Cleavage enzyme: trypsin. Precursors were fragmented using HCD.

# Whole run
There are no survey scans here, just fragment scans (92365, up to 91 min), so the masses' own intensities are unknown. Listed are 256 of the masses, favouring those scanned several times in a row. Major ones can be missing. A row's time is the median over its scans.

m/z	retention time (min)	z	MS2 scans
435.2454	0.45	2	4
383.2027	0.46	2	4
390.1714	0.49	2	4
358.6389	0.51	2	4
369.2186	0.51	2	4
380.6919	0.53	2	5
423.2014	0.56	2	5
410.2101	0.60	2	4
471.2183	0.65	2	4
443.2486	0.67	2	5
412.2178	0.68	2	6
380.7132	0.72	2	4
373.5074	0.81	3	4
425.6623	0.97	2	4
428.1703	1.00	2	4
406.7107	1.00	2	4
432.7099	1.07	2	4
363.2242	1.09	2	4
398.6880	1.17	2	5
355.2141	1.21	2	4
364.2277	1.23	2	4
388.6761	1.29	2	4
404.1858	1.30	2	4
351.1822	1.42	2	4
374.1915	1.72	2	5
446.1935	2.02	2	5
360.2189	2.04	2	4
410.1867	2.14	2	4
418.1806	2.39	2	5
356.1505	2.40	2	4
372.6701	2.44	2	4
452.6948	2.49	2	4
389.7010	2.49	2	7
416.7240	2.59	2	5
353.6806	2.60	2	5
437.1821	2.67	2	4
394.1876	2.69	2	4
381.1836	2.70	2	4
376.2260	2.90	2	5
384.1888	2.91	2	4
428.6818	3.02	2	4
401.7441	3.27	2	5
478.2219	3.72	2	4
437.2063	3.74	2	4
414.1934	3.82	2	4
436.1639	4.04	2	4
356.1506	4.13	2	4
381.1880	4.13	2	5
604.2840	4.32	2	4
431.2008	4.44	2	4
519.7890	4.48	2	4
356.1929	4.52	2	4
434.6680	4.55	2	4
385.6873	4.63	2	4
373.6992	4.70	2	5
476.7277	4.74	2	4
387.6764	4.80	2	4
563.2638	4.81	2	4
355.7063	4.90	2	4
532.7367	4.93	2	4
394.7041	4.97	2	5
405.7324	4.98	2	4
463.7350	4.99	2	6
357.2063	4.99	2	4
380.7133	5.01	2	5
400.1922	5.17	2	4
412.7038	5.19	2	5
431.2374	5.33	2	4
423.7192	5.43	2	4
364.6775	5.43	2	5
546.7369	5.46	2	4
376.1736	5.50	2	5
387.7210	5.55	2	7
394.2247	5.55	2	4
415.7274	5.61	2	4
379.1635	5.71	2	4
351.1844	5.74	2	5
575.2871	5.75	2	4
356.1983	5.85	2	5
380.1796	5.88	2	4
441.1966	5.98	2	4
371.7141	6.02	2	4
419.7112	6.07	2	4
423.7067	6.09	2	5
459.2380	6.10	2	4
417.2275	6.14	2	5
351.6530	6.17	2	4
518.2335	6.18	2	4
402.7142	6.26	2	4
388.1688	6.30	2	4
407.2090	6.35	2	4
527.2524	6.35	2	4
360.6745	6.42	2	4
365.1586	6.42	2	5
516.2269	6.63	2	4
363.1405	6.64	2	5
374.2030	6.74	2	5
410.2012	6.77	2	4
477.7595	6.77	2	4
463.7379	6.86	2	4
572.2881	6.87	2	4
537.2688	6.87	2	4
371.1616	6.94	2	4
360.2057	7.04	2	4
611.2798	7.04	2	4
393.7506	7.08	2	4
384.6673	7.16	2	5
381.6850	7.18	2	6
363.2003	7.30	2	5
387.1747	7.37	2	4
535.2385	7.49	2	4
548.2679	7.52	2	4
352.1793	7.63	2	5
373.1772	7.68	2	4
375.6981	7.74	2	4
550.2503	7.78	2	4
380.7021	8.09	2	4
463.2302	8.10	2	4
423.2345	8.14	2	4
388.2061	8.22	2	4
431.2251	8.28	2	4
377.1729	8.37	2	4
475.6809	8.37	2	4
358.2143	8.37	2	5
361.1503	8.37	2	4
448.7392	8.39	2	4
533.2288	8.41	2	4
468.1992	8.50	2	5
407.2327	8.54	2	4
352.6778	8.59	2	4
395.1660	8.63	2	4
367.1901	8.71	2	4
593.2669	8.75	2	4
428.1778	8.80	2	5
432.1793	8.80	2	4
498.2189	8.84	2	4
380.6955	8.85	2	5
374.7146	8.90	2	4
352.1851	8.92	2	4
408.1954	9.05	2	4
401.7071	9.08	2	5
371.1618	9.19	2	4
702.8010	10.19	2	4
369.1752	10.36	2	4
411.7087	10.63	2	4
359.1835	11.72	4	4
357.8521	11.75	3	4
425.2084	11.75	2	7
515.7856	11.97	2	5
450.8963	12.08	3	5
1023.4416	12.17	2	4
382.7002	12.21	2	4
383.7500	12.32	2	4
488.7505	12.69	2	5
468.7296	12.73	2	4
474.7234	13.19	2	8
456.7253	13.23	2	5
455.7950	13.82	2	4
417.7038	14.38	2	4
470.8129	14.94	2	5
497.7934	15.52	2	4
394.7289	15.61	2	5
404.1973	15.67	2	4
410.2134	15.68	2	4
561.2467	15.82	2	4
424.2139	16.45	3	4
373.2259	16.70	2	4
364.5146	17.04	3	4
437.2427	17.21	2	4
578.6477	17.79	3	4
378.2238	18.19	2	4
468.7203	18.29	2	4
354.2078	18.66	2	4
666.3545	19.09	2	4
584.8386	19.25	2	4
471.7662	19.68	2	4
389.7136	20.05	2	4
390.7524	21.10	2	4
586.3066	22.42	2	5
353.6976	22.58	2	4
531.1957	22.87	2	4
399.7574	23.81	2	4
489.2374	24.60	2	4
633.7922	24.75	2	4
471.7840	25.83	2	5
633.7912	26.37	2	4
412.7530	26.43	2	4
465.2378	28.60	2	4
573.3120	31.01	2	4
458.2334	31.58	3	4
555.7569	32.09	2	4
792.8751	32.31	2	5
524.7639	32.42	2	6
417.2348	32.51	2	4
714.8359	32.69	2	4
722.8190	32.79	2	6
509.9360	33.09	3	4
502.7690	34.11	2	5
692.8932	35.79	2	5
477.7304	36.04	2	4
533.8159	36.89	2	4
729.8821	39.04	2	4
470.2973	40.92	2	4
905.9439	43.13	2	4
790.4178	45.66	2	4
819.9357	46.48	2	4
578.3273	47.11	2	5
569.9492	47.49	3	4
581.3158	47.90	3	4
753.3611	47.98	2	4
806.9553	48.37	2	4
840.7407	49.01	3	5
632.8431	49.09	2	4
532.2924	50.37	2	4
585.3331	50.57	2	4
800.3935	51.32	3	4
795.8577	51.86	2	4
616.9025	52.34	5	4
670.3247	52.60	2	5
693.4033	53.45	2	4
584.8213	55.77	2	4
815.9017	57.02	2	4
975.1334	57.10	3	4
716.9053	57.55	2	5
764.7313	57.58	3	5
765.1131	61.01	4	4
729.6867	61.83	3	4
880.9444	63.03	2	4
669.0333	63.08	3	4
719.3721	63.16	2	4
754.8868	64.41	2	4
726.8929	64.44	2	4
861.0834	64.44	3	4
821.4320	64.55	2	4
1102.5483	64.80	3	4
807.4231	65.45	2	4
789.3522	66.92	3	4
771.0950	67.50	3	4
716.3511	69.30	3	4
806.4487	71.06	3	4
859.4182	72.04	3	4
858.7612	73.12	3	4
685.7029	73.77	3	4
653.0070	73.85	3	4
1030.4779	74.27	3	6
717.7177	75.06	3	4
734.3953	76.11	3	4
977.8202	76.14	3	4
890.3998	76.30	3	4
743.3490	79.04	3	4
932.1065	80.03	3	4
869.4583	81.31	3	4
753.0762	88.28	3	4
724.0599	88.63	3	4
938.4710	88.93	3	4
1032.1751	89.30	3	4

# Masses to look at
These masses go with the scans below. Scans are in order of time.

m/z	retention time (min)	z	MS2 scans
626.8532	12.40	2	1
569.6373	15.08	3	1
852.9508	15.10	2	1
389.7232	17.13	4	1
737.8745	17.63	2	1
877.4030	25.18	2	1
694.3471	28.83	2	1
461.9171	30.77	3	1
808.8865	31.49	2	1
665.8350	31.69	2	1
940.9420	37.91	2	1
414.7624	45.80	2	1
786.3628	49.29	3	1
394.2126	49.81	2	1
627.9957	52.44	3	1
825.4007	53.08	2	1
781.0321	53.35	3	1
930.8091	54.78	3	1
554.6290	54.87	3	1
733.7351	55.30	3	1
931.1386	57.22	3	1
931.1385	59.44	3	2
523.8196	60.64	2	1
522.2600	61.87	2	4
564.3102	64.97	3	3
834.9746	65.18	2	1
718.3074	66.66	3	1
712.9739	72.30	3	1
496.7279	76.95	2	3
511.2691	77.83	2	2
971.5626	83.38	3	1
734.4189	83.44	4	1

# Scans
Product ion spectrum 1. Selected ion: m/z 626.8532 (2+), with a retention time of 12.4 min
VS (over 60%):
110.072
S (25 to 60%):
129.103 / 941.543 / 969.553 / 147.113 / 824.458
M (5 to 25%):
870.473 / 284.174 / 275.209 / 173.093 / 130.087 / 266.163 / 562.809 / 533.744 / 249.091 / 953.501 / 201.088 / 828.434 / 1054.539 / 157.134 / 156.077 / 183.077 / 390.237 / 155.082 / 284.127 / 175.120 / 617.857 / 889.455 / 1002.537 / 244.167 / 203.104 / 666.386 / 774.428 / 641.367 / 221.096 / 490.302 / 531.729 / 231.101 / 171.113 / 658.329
Annotated peaks: 110.072 (immonium H), 129.103 (y1-18), 130.087 (y1-17), 147.113 (y1), 266.163 (y2-18), 284.174 (y2), 617.857 (p-18^2+), 641.367 (b5), 870.473 (b7)
Candidate peptides:
1. LREIETQVHK: 0.90

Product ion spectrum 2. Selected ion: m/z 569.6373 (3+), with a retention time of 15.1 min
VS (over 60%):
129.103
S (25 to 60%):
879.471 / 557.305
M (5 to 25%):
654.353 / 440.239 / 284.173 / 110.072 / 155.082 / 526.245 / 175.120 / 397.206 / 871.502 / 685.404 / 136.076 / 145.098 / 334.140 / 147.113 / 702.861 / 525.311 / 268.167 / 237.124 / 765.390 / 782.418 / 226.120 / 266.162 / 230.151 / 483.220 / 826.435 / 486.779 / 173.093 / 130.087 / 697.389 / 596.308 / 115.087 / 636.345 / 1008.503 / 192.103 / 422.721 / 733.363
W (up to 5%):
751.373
Annotated peaks: 110.072 (immonium H), 129.103 (y1-18), 130.087 (y1-17), 145.098 (a2), 147.113 (y1), 155.082 (b2-18), 173.093 (b2), 226.120 (internal PQ), 230.151 (internal TK), 266.162 (y2-18), 268.167 (internal PGL), 284.173 (y2), 440.239 (y7^2+), 483.220 (internal PQEQ), 525.311 (y4), 596.308 (internal PQEQI), 636.345 (y5-18), 654.353 (y5), 697.389 (b7), 702.861 (y12^2+), 733.363 (internal PQEQIH), 765.390 (y6-17), 782.418 (y6), 826.435 (b8), 879.471 (y7)
Candidate peptides:
1. ATKPGLEEPQEQIHK with an M+2 precursor: 0.99

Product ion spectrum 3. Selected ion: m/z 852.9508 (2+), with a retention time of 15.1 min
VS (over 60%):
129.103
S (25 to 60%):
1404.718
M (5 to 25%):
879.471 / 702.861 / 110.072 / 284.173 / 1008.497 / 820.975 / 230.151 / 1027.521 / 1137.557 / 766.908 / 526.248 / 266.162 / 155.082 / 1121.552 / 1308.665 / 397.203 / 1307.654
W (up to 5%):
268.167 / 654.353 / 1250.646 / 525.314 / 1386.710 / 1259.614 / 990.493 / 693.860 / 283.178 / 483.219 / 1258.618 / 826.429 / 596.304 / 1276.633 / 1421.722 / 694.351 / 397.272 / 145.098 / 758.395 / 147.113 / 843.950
Annotated peaks: 110.072 (immonium H), 129.103 (y1-18), 145.098 (a2), 147.113 (y1), 155.082 (b2-18), 230.151 (internal TK), 266.162 (y2-18), 268.167 (internal PGL), 283.178 (b3-18), 284.173 (y2), 483.219 (internal PQEQ), 525.314 (y4), 596.304 (internal PQEQI), 654.353 (y5), 693.860 (y12-18^2+), 694.351 (y12-17^2+), 702.861 (y12^2+), 758.395 (y13-17^2+), 766.908 (y13^2+), 826.429 (b8), 843.950 (p-18^2+), 879.471 (y7), 990.493 (y8-18), 1008.497 (y8), 1137.557 (y9), 1250.646 (y10), 1307.654 (y11), 1308.665 (b12), 1386.710 (y12-18), 1404.718 (y12), 1421.722 (b13)
Candidate peptides:
1. ATKPGLEEPQEQIHK: 0.99

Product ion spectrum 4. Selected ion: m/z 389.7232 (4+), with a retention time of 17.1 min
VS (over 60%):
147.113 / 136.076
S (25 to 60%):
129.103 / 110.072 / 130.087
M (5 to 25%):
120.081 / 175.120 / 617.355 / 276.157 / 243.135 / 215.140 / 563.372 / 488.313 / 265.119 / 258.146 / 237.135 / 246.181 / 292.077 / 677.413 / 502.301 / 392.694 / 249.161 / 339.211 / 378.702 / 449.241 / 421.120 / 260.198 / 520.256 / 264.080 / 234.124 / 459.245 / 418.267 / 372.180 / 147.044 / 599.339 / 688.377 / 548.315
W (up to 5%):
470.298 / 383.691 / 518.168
Annotated peaks: 110.072 (immonium H), 129.103 (y1-18), 130.087 (y1-17), 147.113 (y1), 237.135 (b2), 260.198 (y2), 383.691 (b7-18^2+), 392.694 (b7^2+), 418.267 (y4), 449.241 (b8^2+)
Candidate peptides:
1. VHHTATHLLQSALK: 0.90

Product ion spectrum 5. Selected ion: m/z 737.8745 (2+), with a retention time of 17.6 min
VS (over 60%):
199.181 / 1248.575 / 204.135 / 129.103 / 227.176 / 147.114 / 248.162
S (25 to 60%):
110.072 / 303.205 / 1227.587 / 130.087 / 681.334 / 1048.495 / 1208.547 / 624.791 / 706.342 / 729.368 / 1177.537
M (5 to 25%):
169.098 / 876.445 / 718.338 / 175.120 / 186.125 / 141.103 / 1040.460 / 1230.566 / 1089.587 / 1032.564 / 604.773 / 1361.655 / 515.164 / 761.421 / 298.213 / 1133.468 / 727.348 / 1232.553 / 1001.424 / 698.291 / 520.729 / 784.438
Annotated peaks: 129.103 (y1-18), 130.087 (y1-17), 147.114 (y1), 199.181 (a2), 227.176 (b2), 248.162 (y2), 298.213 (b3), 624.791 (y11^2+), 681.334 (y12^2+), 729.368 (p-17^2+), 761.421 (y6), 876.445 (y7), 1048.495 (y9), 1177.537 (y10), 1227.587 (b11), 1230.566 (y11-18), 1248.575 (y11), 1361.655 (y12)
Candidate peptides:
1. ILAEGDDREVETK: 0.99

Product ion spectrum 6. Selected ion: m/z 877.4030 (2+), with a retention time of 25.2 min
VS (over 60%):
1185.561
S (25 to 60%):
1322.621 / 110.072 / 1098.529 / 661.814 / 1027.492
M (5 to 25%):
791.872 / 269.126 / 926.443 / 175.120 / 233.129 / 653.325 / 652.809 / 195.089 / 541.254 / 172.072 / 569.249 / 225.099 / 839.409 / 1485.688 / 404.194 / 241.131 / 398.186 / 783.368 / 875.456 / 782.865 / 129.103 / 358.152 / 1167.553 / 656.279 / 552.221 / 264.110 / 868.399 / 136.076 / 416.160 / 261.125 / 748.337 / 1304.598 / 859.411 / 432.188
Annotated peaks: 110.072 (immonium H), 136.076 (immonium Y), 172.072 (b2), 175.120 (y1), 225.099 (internal HS), 233.129 (internal PY-28), 241.131 (a3), 261.125 (internal PY), 269.126 (b3), 398.186 (internal PYH), 404.194 (a4), 432.188 (b4), 541.254 (y10-17^2+), 552.221 (b5-17), 569.249 (b5), 652.809 (y12-18^2+), 656.279 (b6), 661.814 (y12^2+), 782.865 (y14-18^2+), 783.368 (y14-18^2+ isotope), 791.872 (y14^2+), 839.409 (y7), 868.399 (p-18^2+), 926.443 (y8), 1027.492 (y9), 1098.529 (y10), 1167.553 (y11-18), 1185.561 (y11), 1304.598 (y12-18), 1322.621 (y12), 1485.688 (y13)
Candidate peptides:
1. GNPYHSATSGEMAIYR: 0.99

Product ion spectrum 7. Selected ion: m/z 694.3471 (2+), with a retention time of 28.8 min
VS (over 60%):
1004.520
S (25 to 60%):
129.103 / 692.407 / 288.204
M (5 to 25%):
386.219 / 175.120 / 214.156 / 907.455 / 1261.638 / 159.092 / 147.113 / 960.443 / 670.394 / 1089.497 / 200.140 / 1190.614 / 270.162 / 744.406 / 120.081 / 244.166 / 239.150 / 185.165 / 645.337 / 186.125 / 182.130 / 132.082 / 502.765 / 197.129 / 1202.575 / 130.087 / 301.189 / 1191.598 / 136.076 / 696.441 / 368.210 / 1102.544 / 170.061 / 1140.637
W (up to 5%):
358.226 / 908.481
Annotated peaks: 120.081 (immonium F), 175.120 (y1), 186.125 (b2), 960.443 (y8), 1089.497 (y9), 1202.575 (y10)
Candidate peptides:
1. GKLESTEFSFSR: 0.90

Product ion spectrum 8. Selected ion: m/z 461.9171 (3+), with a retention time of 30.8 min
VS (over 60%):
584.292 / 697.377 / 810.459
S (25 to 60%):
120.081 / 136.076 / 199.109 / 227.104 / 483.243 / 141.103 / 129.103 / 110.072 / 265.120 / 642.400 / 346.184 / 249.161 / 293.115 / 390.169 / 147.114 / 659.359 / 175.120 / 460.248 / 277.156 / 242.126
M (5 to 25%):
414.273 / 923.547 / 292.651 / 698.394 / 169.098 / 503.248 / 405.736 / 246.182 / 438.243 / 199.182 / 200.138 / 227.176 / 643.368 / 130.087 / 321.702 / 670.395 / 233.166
Annotated peaks: 110.072 (immonium H), 136.076 (immonium Y), 141.103 (a2), 169.098 (b2), 175.120 (y1), 199.109 (internal PE-28), 199.182 (internal LL-28), 227.104 (internal PE), 227.176 (internal LL), 242.126 (y4^2+), 249.161 (internal YL-28), 265.120 (internal EY-28), 277.156 (internal YL), 292.651 (y5^2+), 293.115 (internal EY), 346.184 (y3), 390.169 (internal PEY), 405.736 (y7^2+), 438.243 (y11^3+), 483.243 (y4), 584.292 (y5), 697.377 (y6), 810.459 (y7), 923.547 (y8)
Candidate peptides:
1. APEYLLLTHNGR: 0.99

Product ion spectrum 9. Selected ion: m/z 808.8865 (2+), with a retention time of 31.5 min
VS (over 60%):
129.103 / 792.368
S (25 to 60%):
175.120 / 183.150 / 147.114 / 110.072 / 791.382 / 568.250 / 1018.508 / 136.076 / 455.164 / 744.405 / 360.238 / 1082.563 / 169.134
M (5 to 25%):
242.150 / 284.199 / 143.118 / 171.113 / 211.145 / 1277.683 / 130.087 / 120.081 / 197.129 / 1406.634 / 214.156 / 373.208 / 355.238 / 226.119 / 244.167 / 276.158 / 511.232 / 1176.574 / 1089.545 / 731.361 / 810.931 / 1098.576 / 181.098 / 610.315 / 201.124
Annotated peaks: 129.103 (y1-18), 130.087 (y1-17), 147.114 (y1), 183.150 (a2), 211.145 (b2), 1018.508 (y9), 1089.545 (y10), 1406.634 (y13)
Candidate peptides:
1. PLSDDAPQEDLTSTK: 0.80
2. something else: 0.20

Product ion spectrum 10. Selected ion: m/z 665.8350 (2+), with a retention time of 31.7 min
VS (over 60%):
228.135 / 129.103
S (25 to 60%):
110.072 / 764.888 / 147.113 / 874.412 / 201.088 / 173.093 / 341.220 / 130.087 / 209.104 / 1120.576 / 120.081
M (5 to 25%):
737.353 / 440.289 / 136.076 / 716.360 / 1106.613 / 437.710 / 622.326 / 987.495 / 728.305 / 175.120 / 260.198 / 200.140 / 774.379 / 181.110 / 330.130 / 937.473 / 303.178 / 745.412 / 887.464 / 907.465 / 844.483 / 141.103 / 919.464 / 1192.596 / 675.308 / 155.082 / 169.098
Annotated peaks: 175.120 (y1), 303.178 (y2), 675.308 (y6), 774.379 (y7), 887.464 (y8)
Candidate peptides:
1. GGSELLVEAGDQR: 0.90

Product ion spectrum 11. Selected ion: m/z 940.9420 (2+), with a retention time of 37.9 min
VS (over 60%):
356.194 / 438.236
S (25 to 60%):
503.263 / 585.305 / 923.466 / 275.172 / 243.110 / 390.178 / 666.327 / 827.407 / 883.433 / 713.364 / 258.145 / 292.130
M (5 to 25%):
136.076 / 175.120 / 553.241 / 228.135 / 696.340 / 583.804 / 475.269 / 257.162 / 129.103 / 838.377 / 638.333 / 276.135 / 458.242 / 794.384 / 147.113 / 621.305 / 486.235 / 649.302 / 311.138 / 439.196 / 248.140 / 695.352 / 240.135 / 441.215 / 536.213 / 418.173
Annotated peaks: 136.076 (immonium Y), 175.120 (y1), 583.804 (y9^2+), 638.333 (y5-17), 883.433 (y15^2+)
Candidate peptides:
1. DGVQEADRPEEGFYIR: 0.60
2. something else: 0.40

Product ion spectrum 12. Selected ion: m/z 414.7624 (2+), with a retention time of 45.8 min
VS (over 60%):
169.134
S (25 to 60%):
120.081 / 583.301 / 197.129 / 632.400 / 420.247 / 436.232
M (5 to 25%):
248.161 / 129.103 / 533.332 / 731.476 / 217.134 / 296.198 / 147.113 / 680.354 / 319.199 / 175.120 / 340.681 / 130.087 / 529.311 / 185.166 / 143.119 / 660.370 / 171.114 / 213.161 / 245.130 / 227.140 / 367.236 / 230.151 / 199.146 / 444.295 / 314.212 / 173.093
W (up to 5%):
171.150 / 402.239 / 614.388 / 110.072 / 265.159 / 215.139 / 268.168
Annotated peaks: 129.103 (y1-18), 130.087 (y1-17), 147.113 (y1), 169.134 (a2), 171.150 (internal VV-28), 173.093 (internal TA), 185.166 (internal VI-28), 197.129 (b2), 199.146 (internal VV), 213.161 (internal VI), 215.139 (internal IT), 230.151 (y2-18), 248.161 (y2), 296.198 (b3), 319.199 (y3), 402.239 (y4-18), 420.247 (y4), 533.332 (y5), 614.388 (y6-18), 632.400 (y6), 731.476 (y7)
Candidate peptides:
1. PVVITATK: 0.99

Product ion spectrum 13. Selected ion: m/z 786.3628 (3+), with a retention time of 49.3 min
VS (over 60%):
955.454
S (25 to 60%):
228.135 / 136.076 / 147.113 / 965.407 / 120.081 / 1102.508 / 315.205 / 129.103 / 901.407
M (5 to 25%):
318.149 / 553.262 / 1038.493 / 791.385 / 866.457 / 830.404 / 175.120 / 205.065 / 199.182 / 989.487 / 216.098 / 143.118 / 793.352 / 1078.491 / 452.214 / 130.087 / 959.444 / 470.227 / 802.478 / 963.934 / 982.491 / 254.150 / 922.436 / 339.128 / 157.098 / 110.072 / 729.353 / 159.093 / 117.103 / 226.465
Annotated peaks: 129.103 (y1-18), 130.087 (y1-17), 136.076 (immonium Y), 147.113 (y1), 228.135 (b2), 729.353 (y7-64), 793.352 (y7), 901.407 (y9-64), 922.436 (b8), 965.407 (y9), 1078.491 (y10)
Candidate peptides:
1. VQLADTYMSQAALGDANQDAM(ox)K: 0.90

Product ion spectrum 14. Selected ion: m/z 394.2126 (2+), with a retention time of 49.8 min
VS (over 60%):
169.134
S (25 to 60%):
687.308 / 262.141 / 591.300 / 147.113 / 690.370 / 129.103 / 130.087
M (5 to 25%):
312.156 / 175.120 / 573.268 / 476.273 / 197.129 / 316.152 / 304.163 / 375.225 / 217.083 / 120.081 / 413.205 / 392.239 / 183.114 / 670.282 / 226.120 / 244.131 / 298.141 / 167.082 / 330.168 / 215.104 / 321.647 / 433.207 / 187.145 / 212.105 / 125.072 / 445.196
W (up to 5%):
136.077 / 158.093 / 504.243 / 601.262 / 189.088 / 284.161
Annotated peaks: 129.103 (y1-18), 130.087 (y1-17), 147.113 (y1), 169.134 (a2), 189.088 (internal DT-28), 197.129 (b2), 215.104 (internal VD), 217.083 (internal DT), 244.131 (y2-18), 262.141 (y2), 284.161 (a3), 298.141 (internal VDT-18), 312.156 (b3), 316.152 (internal VDT), 330.168 (internal DTI), 375.225 (y3), 413.205 (b4), 445.196 (internal DTID), 476.273 (y4), 591.300 (y5), 690.370 (y6)
Candidate peptides:
1. PVDTIDK: 0.99

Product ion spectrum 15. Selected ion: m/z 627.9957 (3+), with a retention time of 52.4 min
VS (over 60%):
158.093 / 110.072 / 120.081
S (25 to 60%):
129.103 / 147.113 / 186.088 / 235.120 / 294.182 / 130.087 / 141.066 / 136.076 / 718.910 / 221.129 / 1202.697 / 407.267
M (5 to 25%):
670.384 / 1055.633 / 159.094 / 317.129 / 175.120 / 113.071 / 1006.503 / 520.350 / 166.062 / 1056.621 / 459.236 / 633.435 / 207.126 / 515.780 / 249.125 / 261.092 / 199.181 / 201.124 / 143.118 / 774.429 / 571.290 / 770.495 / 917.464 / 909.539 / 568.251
Annotated peaks: 110.072 (immonium H), 120.081 (immonium F), 129.103 (y1-18), 130.087 (y1-17), 147.113 (y1), 158.093 (a2), 186.088 (b2), 207.126 (internal PH-28), 235.120 (internal PH), 261.092 (internal ME), 294.182 (y2), 317.129 (b3), 407.267 (y3), 520.350 (y4), 568.251 (internal PHFGE), 633.435 (y5), 670.384 (y11^2+), 718.910 (y12^2+), 770.495 (y6), 774.429 (y13-18^2+), 1055.633 (y9), 1202.697 (y10)
Candidate peptides:
1. NAMEPHFGEVHLILFK: 0.99

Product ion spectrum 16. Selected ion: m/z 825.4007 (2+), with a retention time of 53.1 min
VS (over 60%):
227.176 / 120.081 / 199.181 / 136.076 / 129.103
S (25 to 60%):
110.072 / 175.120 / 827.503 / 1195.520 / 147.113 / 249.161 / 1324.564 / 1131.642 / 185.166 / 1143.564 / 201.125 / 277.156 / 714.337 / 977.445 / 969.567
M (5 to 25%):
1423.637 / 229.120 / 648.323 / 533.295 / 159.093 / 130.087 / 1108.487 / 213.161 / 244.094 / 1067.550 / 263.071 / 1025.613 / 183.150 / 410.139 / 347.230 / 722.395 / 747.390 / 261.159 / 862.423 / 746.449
Annotated peaks: 129.103 (y1-18), 130.087 (y1-17), 147.113 (y1), 199.181 (a2), 227.176 (b2), 347.230 (y3), 533.295 (y5), 648.323 (y6), 747.390 (y7), 862.423 (y8), 977.445 (y9), 1108.487 (y10), 1195.520 (y11), 1324.564 (y12), 1423.637 (y13)
Candidate peptides:
1. LLVESMDDVDADSLK: 0.99

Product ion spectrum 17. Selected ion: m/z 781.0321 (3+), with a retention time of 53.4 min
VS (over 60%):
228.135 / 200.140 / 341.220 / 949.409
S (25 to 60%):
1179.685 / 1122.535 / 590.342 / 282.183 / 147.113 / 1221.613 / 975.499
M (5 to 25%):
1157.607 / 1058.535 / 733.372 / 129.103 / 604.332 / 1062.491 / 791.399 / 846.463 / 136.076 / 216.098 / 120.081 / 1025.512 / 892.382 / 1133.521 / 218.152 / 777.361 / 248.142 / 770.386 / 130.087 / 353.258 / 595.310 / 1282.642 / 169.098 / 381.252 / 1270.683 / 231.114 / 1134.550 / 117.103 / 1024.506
Compared with scan 13, this peptide measures about 15.99 Da lighter. The peaks in common include that scan's b2 and y1. Moved by the same mass: that scan's y7 to 777.361, y9 to 949.409, y10 to 1062.491.
Annotated peaks: 129.103 (y1-18), 130.087 (y1-17), 136.076 (immonium Y), 147.113 (y1), 200.140 (a2), 216.098 (internal SQ), 228.135 (b2), 341.220 (b3), 777.361 (y7), 791.399 (b7), 892.382 (y8), 949.409 (y9), 1062.491 (y10), 1133.521 (y11)
Candidate peptides:
1. VQLADTYMSQAALGDANQDAMK: 0.90

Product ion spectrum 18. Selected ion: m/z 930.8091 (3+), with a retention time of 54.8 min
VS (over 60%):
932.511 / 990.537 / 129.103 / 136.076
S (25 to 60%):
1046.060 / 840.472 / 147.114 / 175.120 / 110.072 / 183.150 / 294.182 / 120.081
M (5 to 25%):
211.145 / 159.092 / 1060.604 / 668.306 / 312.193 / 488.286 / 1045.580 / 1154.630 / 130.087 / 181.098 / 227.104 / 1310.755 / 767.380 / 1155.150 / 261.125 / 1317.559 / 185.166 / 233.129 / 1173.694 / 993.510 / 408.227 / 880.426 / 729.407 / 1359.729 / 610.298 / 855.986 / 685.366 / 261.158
Annotated peaks: 120.081 (immonium F), 129.103 (y1-18), 130.087 (y1-17), 136.076 (immonium Y), 147.114 (y1), 294.182 (y2), 488.286 (internal KPYV), 685.366 (y5), 840.472 (b8)
Candidate peptides:
1. LRVDGNGKPYVTDNSNYIVDLYFK: 0.60
2. something else: 0.40

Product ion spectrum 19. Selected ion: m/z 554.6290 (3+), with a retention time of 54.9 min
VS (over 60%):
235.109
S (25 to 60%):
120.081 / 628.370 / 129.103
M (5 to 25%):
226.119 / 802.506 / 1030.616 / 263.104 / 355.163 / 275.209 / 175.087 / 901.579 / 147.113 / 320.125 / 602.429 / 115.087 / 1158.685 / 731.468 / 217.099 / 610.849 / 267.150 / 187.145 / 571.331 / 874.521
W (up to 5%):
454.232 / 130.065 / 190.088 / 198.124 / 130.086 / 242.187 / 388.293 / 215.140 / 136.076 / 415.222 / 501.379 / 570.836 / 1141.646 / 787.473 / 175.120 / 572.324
Annotated peaks: 120.081 (immonium F), 129.103 (y1-18), 130.086 (y1-17), 147.113 (y1), 187.145 (internal TL-28), 198.124 (internal PQ-28), 215.140 (internal TL), 226.119 (internal PQ), 235.109 (a2), 242.187 (internal IK), 263.104 (b2), 275.209 (y2), 320.125 (b3), 355.163 (internal PQE), 388.293 (y3), 415.222 (internal AETL), 454.232 (internal PQEV), 501.379 (y4), 570.836 (y10-18^2+), 571.331 (y10-17^2+), 602.429 (y5), 628.370 (y11^2+), 731.468 (y6), 802.506 (y7), 901.579 (y8), 1030.616 (y9), 1141.646 (y10-17), 1158.685 (y10)
Candidate peptides:
1. DFGSPQEVAETLIKK: 0.99

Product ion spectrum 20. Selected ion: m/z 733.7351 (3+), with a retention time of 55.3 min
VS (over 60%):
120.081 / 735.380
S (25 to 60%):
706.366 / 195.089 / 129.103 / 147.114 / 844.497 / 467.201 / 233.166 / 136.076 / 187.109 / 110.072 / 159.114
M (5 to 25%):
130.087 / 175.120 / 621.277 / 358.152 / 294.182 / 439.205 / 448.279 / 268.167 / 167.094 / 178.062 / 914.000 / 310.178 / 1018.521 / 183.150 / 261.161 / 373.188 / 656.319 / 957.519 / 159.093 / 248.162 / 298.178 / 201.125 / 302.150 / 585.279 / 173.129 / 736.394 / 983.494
Annotated peaks: 129.103 (y1-18), 130.087 (y1-17), 136.076 (immonium Y), 147.114 (y1), 159.114 (a2), 187.109 (b2), 268.167 (b3-18), 298.178 (internal SPL), 310.178 (y2), 844.497 (y7), 914.000 (y16^2+), 957.519 (y17^2+)
Candidate peptides:
1. VSVSPLSLEDAKEPPLNIYK: 0.90

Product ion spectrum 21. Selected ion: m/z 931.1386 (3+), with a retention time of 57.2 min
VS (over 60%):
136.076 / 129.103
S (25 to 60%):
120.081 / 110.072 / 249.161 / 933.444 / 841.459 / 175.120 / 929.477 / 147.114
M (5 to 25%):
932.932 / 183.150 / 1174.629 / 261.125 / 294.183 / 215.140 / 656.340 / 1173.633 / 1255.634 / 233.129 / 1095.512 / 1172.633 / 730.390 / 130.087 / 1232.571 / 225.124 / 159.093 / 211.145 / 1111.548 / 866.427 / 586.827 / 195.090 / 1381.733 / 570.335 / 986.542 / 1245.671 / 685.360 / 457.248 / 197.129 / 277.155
Annotated peaks: 120.081 (immonium F), 129.103 (y1-18), 130.087 (y1-17), 136.076 (immonium Y), 147.114 (y1), 277.155 (y2-17), 294.183 (y2), 457.248 (y3), 570.335 (y4), 656.340 (b6), 685.360 (y5), 841.459 (b8), 866.427 (b16^2+), 1111.548 (b20^2+), 1174.629 (y9)
Candidate peptides:
1. LRVDGN(deam)GKPYVTDNSNYIVDLYFK: 0.85
2. something else: 0.15

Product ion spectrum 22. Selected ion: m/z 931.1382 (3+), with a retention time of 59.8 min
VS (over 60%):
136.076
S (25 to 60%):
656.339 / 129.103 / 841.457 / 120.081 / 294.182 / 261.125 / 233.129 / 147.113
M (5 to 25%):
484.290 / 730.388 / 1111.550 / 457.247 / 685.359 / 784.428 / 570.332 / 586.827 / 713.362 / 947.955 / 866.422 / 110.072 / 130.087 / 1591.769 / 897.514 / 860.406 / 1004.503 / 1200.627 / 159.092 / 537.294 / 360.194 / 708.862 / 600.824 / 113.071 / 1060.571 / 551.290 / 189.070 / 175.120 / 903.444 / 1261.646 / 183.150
Same precursor as scan 21, but 3 min later. Recurring here: that scan's b8, b16^2+, b20^2+, y1, y2, y3, y4 and y5.
Annotated peaks: 120.081 (immonium F), 129.103 (y1-18), 130.087 (y1-17), 136.076 (immonium Y), 147.113 (y1), 233.129 (internal PY-28), 261.125 (internal PY), 294.182 (y2), 360.194 (internal PYV), 457.247 (y3), 484.290 (b4), 551.290 (b10^2+), 570.332 (y4), 600.824 (b11^2+), 656.339 (b6), 685.359 (y5), 708.862 (b13^2+), 713.362 (b7), 784.428 (y6), 841.457 (b8), 866.422 (b16^2+), 897.514 (y7), 947.955 (b17^2+), 1004.503 (b18^2+), 1060.571 (y8), 1111.550 (b20^2+), 1261.646 (y10), 1591.769 (y13)
Candidate peptides:
1. LRVDGN(deam)GKPYVTDNSNYIVDLYFK: 0.98

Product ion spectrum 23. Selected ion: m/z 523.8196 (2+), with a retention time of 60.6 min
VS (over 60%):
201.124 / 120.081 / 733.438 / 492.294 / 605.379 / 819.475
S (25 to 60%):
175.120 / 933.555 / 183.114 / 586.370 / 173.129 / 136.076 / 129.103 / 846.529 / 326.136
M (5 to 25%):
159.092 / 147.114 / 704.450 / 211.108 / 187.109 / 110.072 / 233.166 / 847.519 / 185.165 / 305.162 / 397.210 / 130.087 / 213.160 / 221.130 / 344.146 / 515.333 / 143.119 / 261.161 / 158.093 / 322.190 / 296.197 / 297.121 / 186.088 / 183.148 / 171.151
Annotated peaks: 120.081 (immonium F), 158.093 (y1-17), 173.129 (a2), 175.120 (y1), 183.114 (b2-18), 186.088 (internal AN), 201.124 (b2), 233.166 (internal IF-28), 261.161 (internal IF), 296.197 (b3-18), 515.333 (y4), 586.370 (y5), 733.438 (y6), 846.529 (y7), 933.555 (y8)
Candidate peptides:
1. ISIFANILR: 0.99
Likely interfering peptide: EVDVIGIFR (2+), giving 322.190 (y2), 344.146 (b3), 492.294 (y4), 605.379 (y5), 704.450 (y6), 819.475 (y7)

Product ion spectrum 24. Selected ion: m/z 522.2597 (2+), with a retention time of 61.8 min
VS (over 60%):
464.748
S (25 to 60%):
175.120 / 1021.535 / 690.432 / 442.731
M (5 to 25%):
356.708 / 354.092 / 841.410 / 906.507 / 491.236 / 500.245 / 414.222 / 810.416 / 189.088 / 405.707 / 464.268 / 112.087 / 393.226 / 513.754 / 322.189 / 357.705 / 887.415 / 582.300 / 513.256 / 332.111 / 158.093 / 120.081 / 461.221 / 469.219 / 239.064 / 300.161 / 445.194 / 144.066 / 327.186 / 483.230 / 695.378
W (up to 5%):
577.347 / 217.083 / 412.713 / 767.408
Annotated peaks: 112.087 (immonium R-17), 120.081 (immonium F), 158.093 (y1-17), 175.120 (y1), 239.064 (b2), 322.189 (y2), 354.092 (b3), 393.226 (y3), 464.268 (y4), 513.256 (p-18^2+), 513.754 (p-17^2+), 577.347 (y5), 690.432 (y6), 906.507 (y8)
Candidate peptides:
1. DTDILAAFR with a sodium ion in place of a proton (+21.982 Da); the site is not settled: 0.90

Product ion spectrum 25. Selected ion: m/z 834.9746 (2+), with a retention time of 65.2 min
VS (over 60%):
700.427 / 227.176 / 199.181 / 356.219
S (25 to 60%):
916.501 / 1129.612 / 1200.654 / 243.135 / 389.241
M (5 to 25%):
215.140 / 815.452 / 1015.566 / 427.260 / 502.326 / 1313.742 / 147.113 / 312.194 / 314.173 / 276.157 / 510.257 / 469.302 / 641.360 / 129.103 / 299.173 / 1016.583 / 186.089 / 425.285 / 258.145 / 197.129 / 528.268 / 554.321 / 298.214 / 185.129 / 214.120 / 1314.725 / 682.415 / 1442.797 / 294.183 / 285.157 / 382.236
Annotated peaks: 129.103 (y1-18), 147.113 (y1), 185.129 (internal LA), 186.089 (internal AN), 197.129 (internal TI-18), 199.181 (a2), 214.120 (internal NV), 215.140 (internal TI), 227.176 (b2), 243.135 (internal LE), 258.145 (y2-18), 276.157 (y2), 285.157 (internal ANV), 294.183 (internal PTI-18), 299.173 (internal LAN), 312.194 (internal PTI), 314.173 (internal ELA), 356.219 (b3), 389.241 (y3), 427.260 (internal LELA), 469.302 (b4), 502.326 (y4), 554.321 (internal PTILE), 682.415 (y6-18), 700.427 (y6), 815.452 (y7), 916.501 (y8), 1015.566 (y9), 1129.612 (y10), 1200.654 (y11), 1313.742 (y12)
Candidate peptides:
1. LLELANVTDPTILEK: 0.99

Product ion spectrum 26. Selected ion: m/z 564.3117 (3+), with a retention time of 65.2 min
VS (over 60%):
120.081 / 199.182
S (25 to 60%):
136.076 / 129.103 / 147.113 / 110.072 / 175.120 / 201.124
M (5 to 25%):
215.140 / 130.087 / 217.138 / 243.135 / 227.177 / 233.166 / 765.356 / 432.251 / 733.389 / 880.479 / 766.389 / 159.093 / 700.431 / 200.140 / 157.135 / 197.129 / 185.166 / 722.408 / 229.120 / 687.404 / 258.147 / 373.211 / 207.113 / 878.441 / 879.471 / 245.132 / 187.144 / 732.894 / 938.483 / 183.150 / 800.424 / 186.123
Annotated peaks: 129.103 (y1-18), 130.087 (y1-17), 147.113 (y1), 186.123 (y3-18^2+), 199.182 (a2), 227.177 (b2), 258.147 (y2-18), 700.431 (y6), 732.894 (y13^2+), 733.389 (y13^2+ isotope), 938.483 (y8)
Candidate peptides:
1. LLELANVTDPTILEK + a sodium ion in place of a proton (+21.982 Da) (site open): 0.40
2. something else: 0.60

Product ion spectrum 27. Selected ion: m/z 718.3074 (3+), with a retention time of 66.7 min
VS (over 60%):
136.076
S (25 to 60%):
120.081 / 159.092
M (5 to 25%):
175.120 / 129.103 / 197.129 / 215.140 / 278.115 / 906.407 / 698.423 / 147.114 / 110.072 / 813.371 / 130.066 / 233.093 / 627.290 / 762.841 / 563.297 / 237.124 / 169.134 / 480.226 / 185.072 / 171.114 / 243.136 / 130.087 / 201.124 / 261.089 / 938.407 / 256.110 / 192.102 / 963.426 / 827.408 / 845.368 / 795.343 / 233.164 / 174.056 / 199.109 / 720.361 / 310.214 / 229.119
Annotated peaks: 120.081 (immonium F), 136.076 (immonium Y), 159.092 (immonium W), 171.114 (internal IG), 175.120 (y1), 261.089 (b2-17), 278.115 (b2), 480.226 (y4), 563.297 (y5-64), 627.290 (y5), 813.371 (y15-64^2+), 827.408 (y7-64), 845.368 (y15^2+), 906.407 (y16-64^2+), 938.407 (y16^2+)
Candidate peptides:
1. YNWTGGEIGFDTYFSM(ox)AR, carrying a sodium ion in place of a proton (+21.982 Da) at an undetermined site: 0.40
2. something else: 0.60

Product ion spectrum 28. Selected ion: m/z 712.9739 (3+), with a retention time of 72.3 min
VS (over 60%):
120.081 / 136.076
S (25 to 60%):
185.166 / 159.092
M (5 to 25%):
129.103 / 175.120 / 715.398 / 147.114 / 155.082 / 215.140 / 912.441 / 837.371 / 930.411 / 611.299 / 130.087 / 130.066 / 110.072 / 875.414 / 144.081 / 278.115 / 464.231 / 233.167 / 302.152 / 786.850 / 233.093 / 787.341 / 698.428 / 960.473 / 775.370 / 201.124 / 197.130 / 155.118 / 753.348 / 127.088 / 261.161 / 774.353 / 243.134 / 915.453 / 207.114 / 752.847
Annotated peaks: 120.081 (immonium F), 136.076 (immonium Y), 159.092 (immonium W), 175.120 (y1), 278.115 (b2), 464.231 (y4), 611.299 (y5), 786.850 (y14^2+), 837.371 (y15^2+), 875.414 (y7), 930.411 (y16^2+)
Candidate peptides:
1. YNWTGGEIGFDTYFSMAR + a sodium ion in place of a proton (+21.982 Da) (site open): 0.40
2. something else: 0.60

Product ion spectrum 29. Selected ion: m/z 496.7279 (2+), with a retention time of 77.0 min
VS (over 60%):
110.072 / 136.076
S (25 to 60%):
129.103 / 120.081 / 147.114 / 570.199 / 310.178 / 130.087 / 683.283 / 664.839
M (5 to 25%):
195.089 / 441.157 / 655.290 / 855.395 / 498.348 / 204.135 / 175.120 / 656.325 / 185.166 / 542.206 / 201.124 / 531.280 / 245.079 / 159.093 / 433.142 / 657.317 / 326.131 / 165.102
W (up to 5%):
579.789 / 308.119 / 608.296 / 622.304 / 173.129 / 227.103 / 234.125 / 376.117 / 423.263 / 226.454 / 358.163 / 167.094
Annotated peaks: 110.072 (immonium H), 129.103 (y1-18), 130.087 (y1-17), 136.076 (immonium Y), 147.114 (y1), 167.094 (a2), 195.089 (b2), 245.079 (internal DE), 308.119 (b3-18), 310.178 (y2), 326.131 (b3), 358.163 (internal DEL), 376.117 (internal MDE), 423.263 (y3), 433.142 (internal GMDE), 441.157 (b4), 542.206 (a5), 570.199 (b5), 655.290 (a6), 683.283 (b6), 855.395 (y7)
Candidate peptides:
1. HGMDELYK: 0.99

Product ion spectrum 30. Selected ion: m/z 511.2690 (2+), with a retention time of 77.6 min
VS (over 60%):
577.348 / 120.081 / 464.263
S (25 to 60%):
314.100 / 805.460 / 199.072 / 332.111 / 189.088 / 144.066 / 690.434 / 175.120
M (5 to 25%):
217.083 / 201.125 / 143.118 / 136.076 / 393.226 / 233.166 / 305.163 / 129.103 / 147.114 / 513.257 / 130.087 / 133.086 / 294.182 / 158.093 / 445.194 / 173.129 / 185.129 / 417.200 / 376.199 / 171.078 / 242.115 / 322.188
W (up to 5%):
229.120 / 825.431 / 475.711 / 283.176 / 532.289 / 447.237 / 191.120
Relative to scan 24, this peptide measures about 21.98 Da lighter. The peaks in common include scan 24's y1, y2, y3, y4, y5 and y6. Moved by the same mass: that scan's b2 to 217.083, b3 to 332.111.
Annotated peaks: 120.081 (immonium F), 158.093 (y1-17), 175.120 (y1), 185.129 (internal LA), 189.088 (a2), 199.072 (b2-18), 201.125 (internal DI-28), 217.083 (b2), 229.120 (internal DI), 305.163 (y2-17), 314.100 (b3-18), 322.188 (y2), 332.111 (b3), 376.199 (y3-17), 393.226 (y3), 417.200 (a4), 445.194 (b4), 447.237 (y4-17), 464.263 (y4), 577.348 (y5), 690.434 (y6), 805.460 (y7)
Candidate peptides:
1. DTDILAAFR: 0.99

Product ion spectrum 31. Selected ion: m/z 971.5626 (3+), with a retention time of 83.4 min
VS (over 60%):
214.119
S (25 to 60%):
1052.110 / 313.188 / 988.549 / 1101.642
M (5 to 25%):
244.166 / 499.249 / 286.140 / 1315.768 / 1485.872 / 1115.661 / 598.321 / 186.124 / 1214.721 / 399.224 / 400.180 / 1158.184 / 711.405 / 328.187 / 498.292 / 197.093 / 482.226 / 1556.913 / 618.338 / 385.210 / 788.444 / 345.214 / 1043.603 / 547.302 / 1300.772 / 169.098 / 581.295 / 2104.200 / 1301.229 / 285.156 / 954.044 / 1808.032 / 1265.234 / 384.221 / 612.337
Annotated peaks: 186.124 (a2), 197.093 (b2-17), 214.119 (b2), 244.166 (y2), 285.156 (internal NVA), 286.140 (internal VAD), 313.188 (b3), 328.187 (y3-17), 345.214 (y3), 384.221 (b4), 385.210 (internal VADV), 399.224 (y4-17), 482.226 (b5-17), 499.249 (b5), 547.302 (internal PVVGGH), 581.295 (b6-17), 598.321 (b6), 711.405 (b7), 954.044 (y19^2+), 988.549 (y9), 1052.110 (y21^2+), 1101.642 (y10), 1158.184 (y23^2+), 1214.721 (y11), 1265.234 (y25^2+), 1315.768 (y12), 1485.872 (y14), 1556.913 (y15)
Candidate peptides:
1. VNVADVIVPVVGGHAGITILPLFSQATPK: 0.99

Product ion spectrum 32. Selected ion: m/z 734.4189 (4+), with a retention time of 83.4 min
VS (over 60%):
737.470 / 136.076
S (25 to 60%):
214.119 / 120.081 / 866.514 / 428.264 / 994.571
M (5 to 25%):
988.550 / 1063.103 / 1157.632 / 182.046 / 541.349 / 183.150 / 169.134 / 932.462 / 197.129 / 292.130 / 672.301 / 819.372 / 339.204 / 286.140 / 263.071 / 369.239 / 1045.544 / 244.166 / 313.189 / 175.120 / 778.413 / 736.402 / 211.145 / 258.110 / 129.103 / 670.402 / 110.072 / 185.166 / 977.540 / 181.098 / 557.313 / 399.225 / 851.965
Annotated peaks: 110.072 (immonium H), 120.081 (immonium F), 129.103 (y1-18), 214.119 (b2), 244.166 (y2), 313.189 (b3), 399.225 (y4-17), 778.413 (y7), 851.965 (b18-18^2+), 988.550 (y9), 994.571 (y20-18^2+)
Candidate peptides:
1. VNVADVIVPVVGGHAGITILPLFSQATPK plus a sodium ion in place of a proton (+21.982 Da), site not determined: 0.40
2. something else: 0.60

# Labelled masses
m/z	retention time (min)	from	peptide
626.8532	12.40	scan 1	LREIETQVHK
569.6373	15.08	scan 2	ATKPGLEEPQEQIHK with an M+2 precursor
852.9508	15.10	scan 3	ATKPGLEEPQEQIHK
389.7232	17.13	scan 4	VHHTATHLLQSALK
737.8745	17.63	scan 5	ILAEGDDREVETK
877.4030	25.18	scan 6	GNPYHSATSGEMAIYR
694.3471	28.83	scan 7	GKLESTEFSFSR
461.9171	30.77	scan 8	APEYLLLTHNGR
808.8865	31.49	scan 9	PLSDDAPQEDLTSTK (uncertain)
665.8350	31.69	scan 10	GGSELLVEAGDQR
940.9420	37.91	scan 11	DGVQEADRPEEGFYIR (uncertain)
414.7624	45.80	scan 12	PVVITATK
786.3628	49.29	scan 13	VQLADTYMSQAALGDANQDAM(ox)K
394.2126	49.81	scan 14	PVDTIDK
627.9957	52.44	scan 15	NAMEPHFGEVHLILFK
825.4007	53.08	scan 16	LLVESMDDVDADSLK
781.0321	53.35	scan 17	VQLADTYMSQAALGDANQDAMK
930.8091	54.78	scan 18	LRVDGNGKPYVTDNSNYIVDLYFK (uncertain)
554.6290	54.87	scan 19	DFGSPQEVAETLIKK
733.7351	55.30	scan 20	VSVSPLSLEDAKEPPLNIYK
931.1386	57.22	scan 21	LRVDGN(deam)GKPYVTDNSNYIVDLYFK
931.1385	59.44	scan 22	LRVDGN(deam)GKPYVTDNSNYIVDLYFK
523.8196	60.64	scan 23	ISIFANILR
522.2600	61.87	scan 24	DTDILAAFR with a sodium ion in place of a proton (+21.982 Da) (unlocalised)
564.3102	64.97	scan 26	LLELANVTDPTILEK with a sodium ion in place of a proton (+21.982 Da); the site is not settled (only a guess)
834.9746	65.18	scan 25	LLELANVTDPTILEK
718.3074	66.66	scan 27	YNWTGGEIGFDTYFSM(ox)AR and a sodium ion in place of a proton (+21.982 Da), position not fixed by the fragments (only a guess)
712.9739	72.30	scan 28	YNWTGGEIGFDTYFSMAR with a sodium ion in place of a proton (+21.982 Da) (unlocalised) (only a guess)
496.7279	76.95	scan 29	HGMDELYK
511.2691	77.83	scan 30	DTDILAAFR
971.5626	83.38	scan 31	VNVADVIVPVVGGHAGITILPLFSQATPK
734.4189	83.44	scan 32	VNVADVIVPVVGGHAGITILPLFSQATPK plus a sodium ion in place of a proton (+21.982 Da), site not determined (only a guess)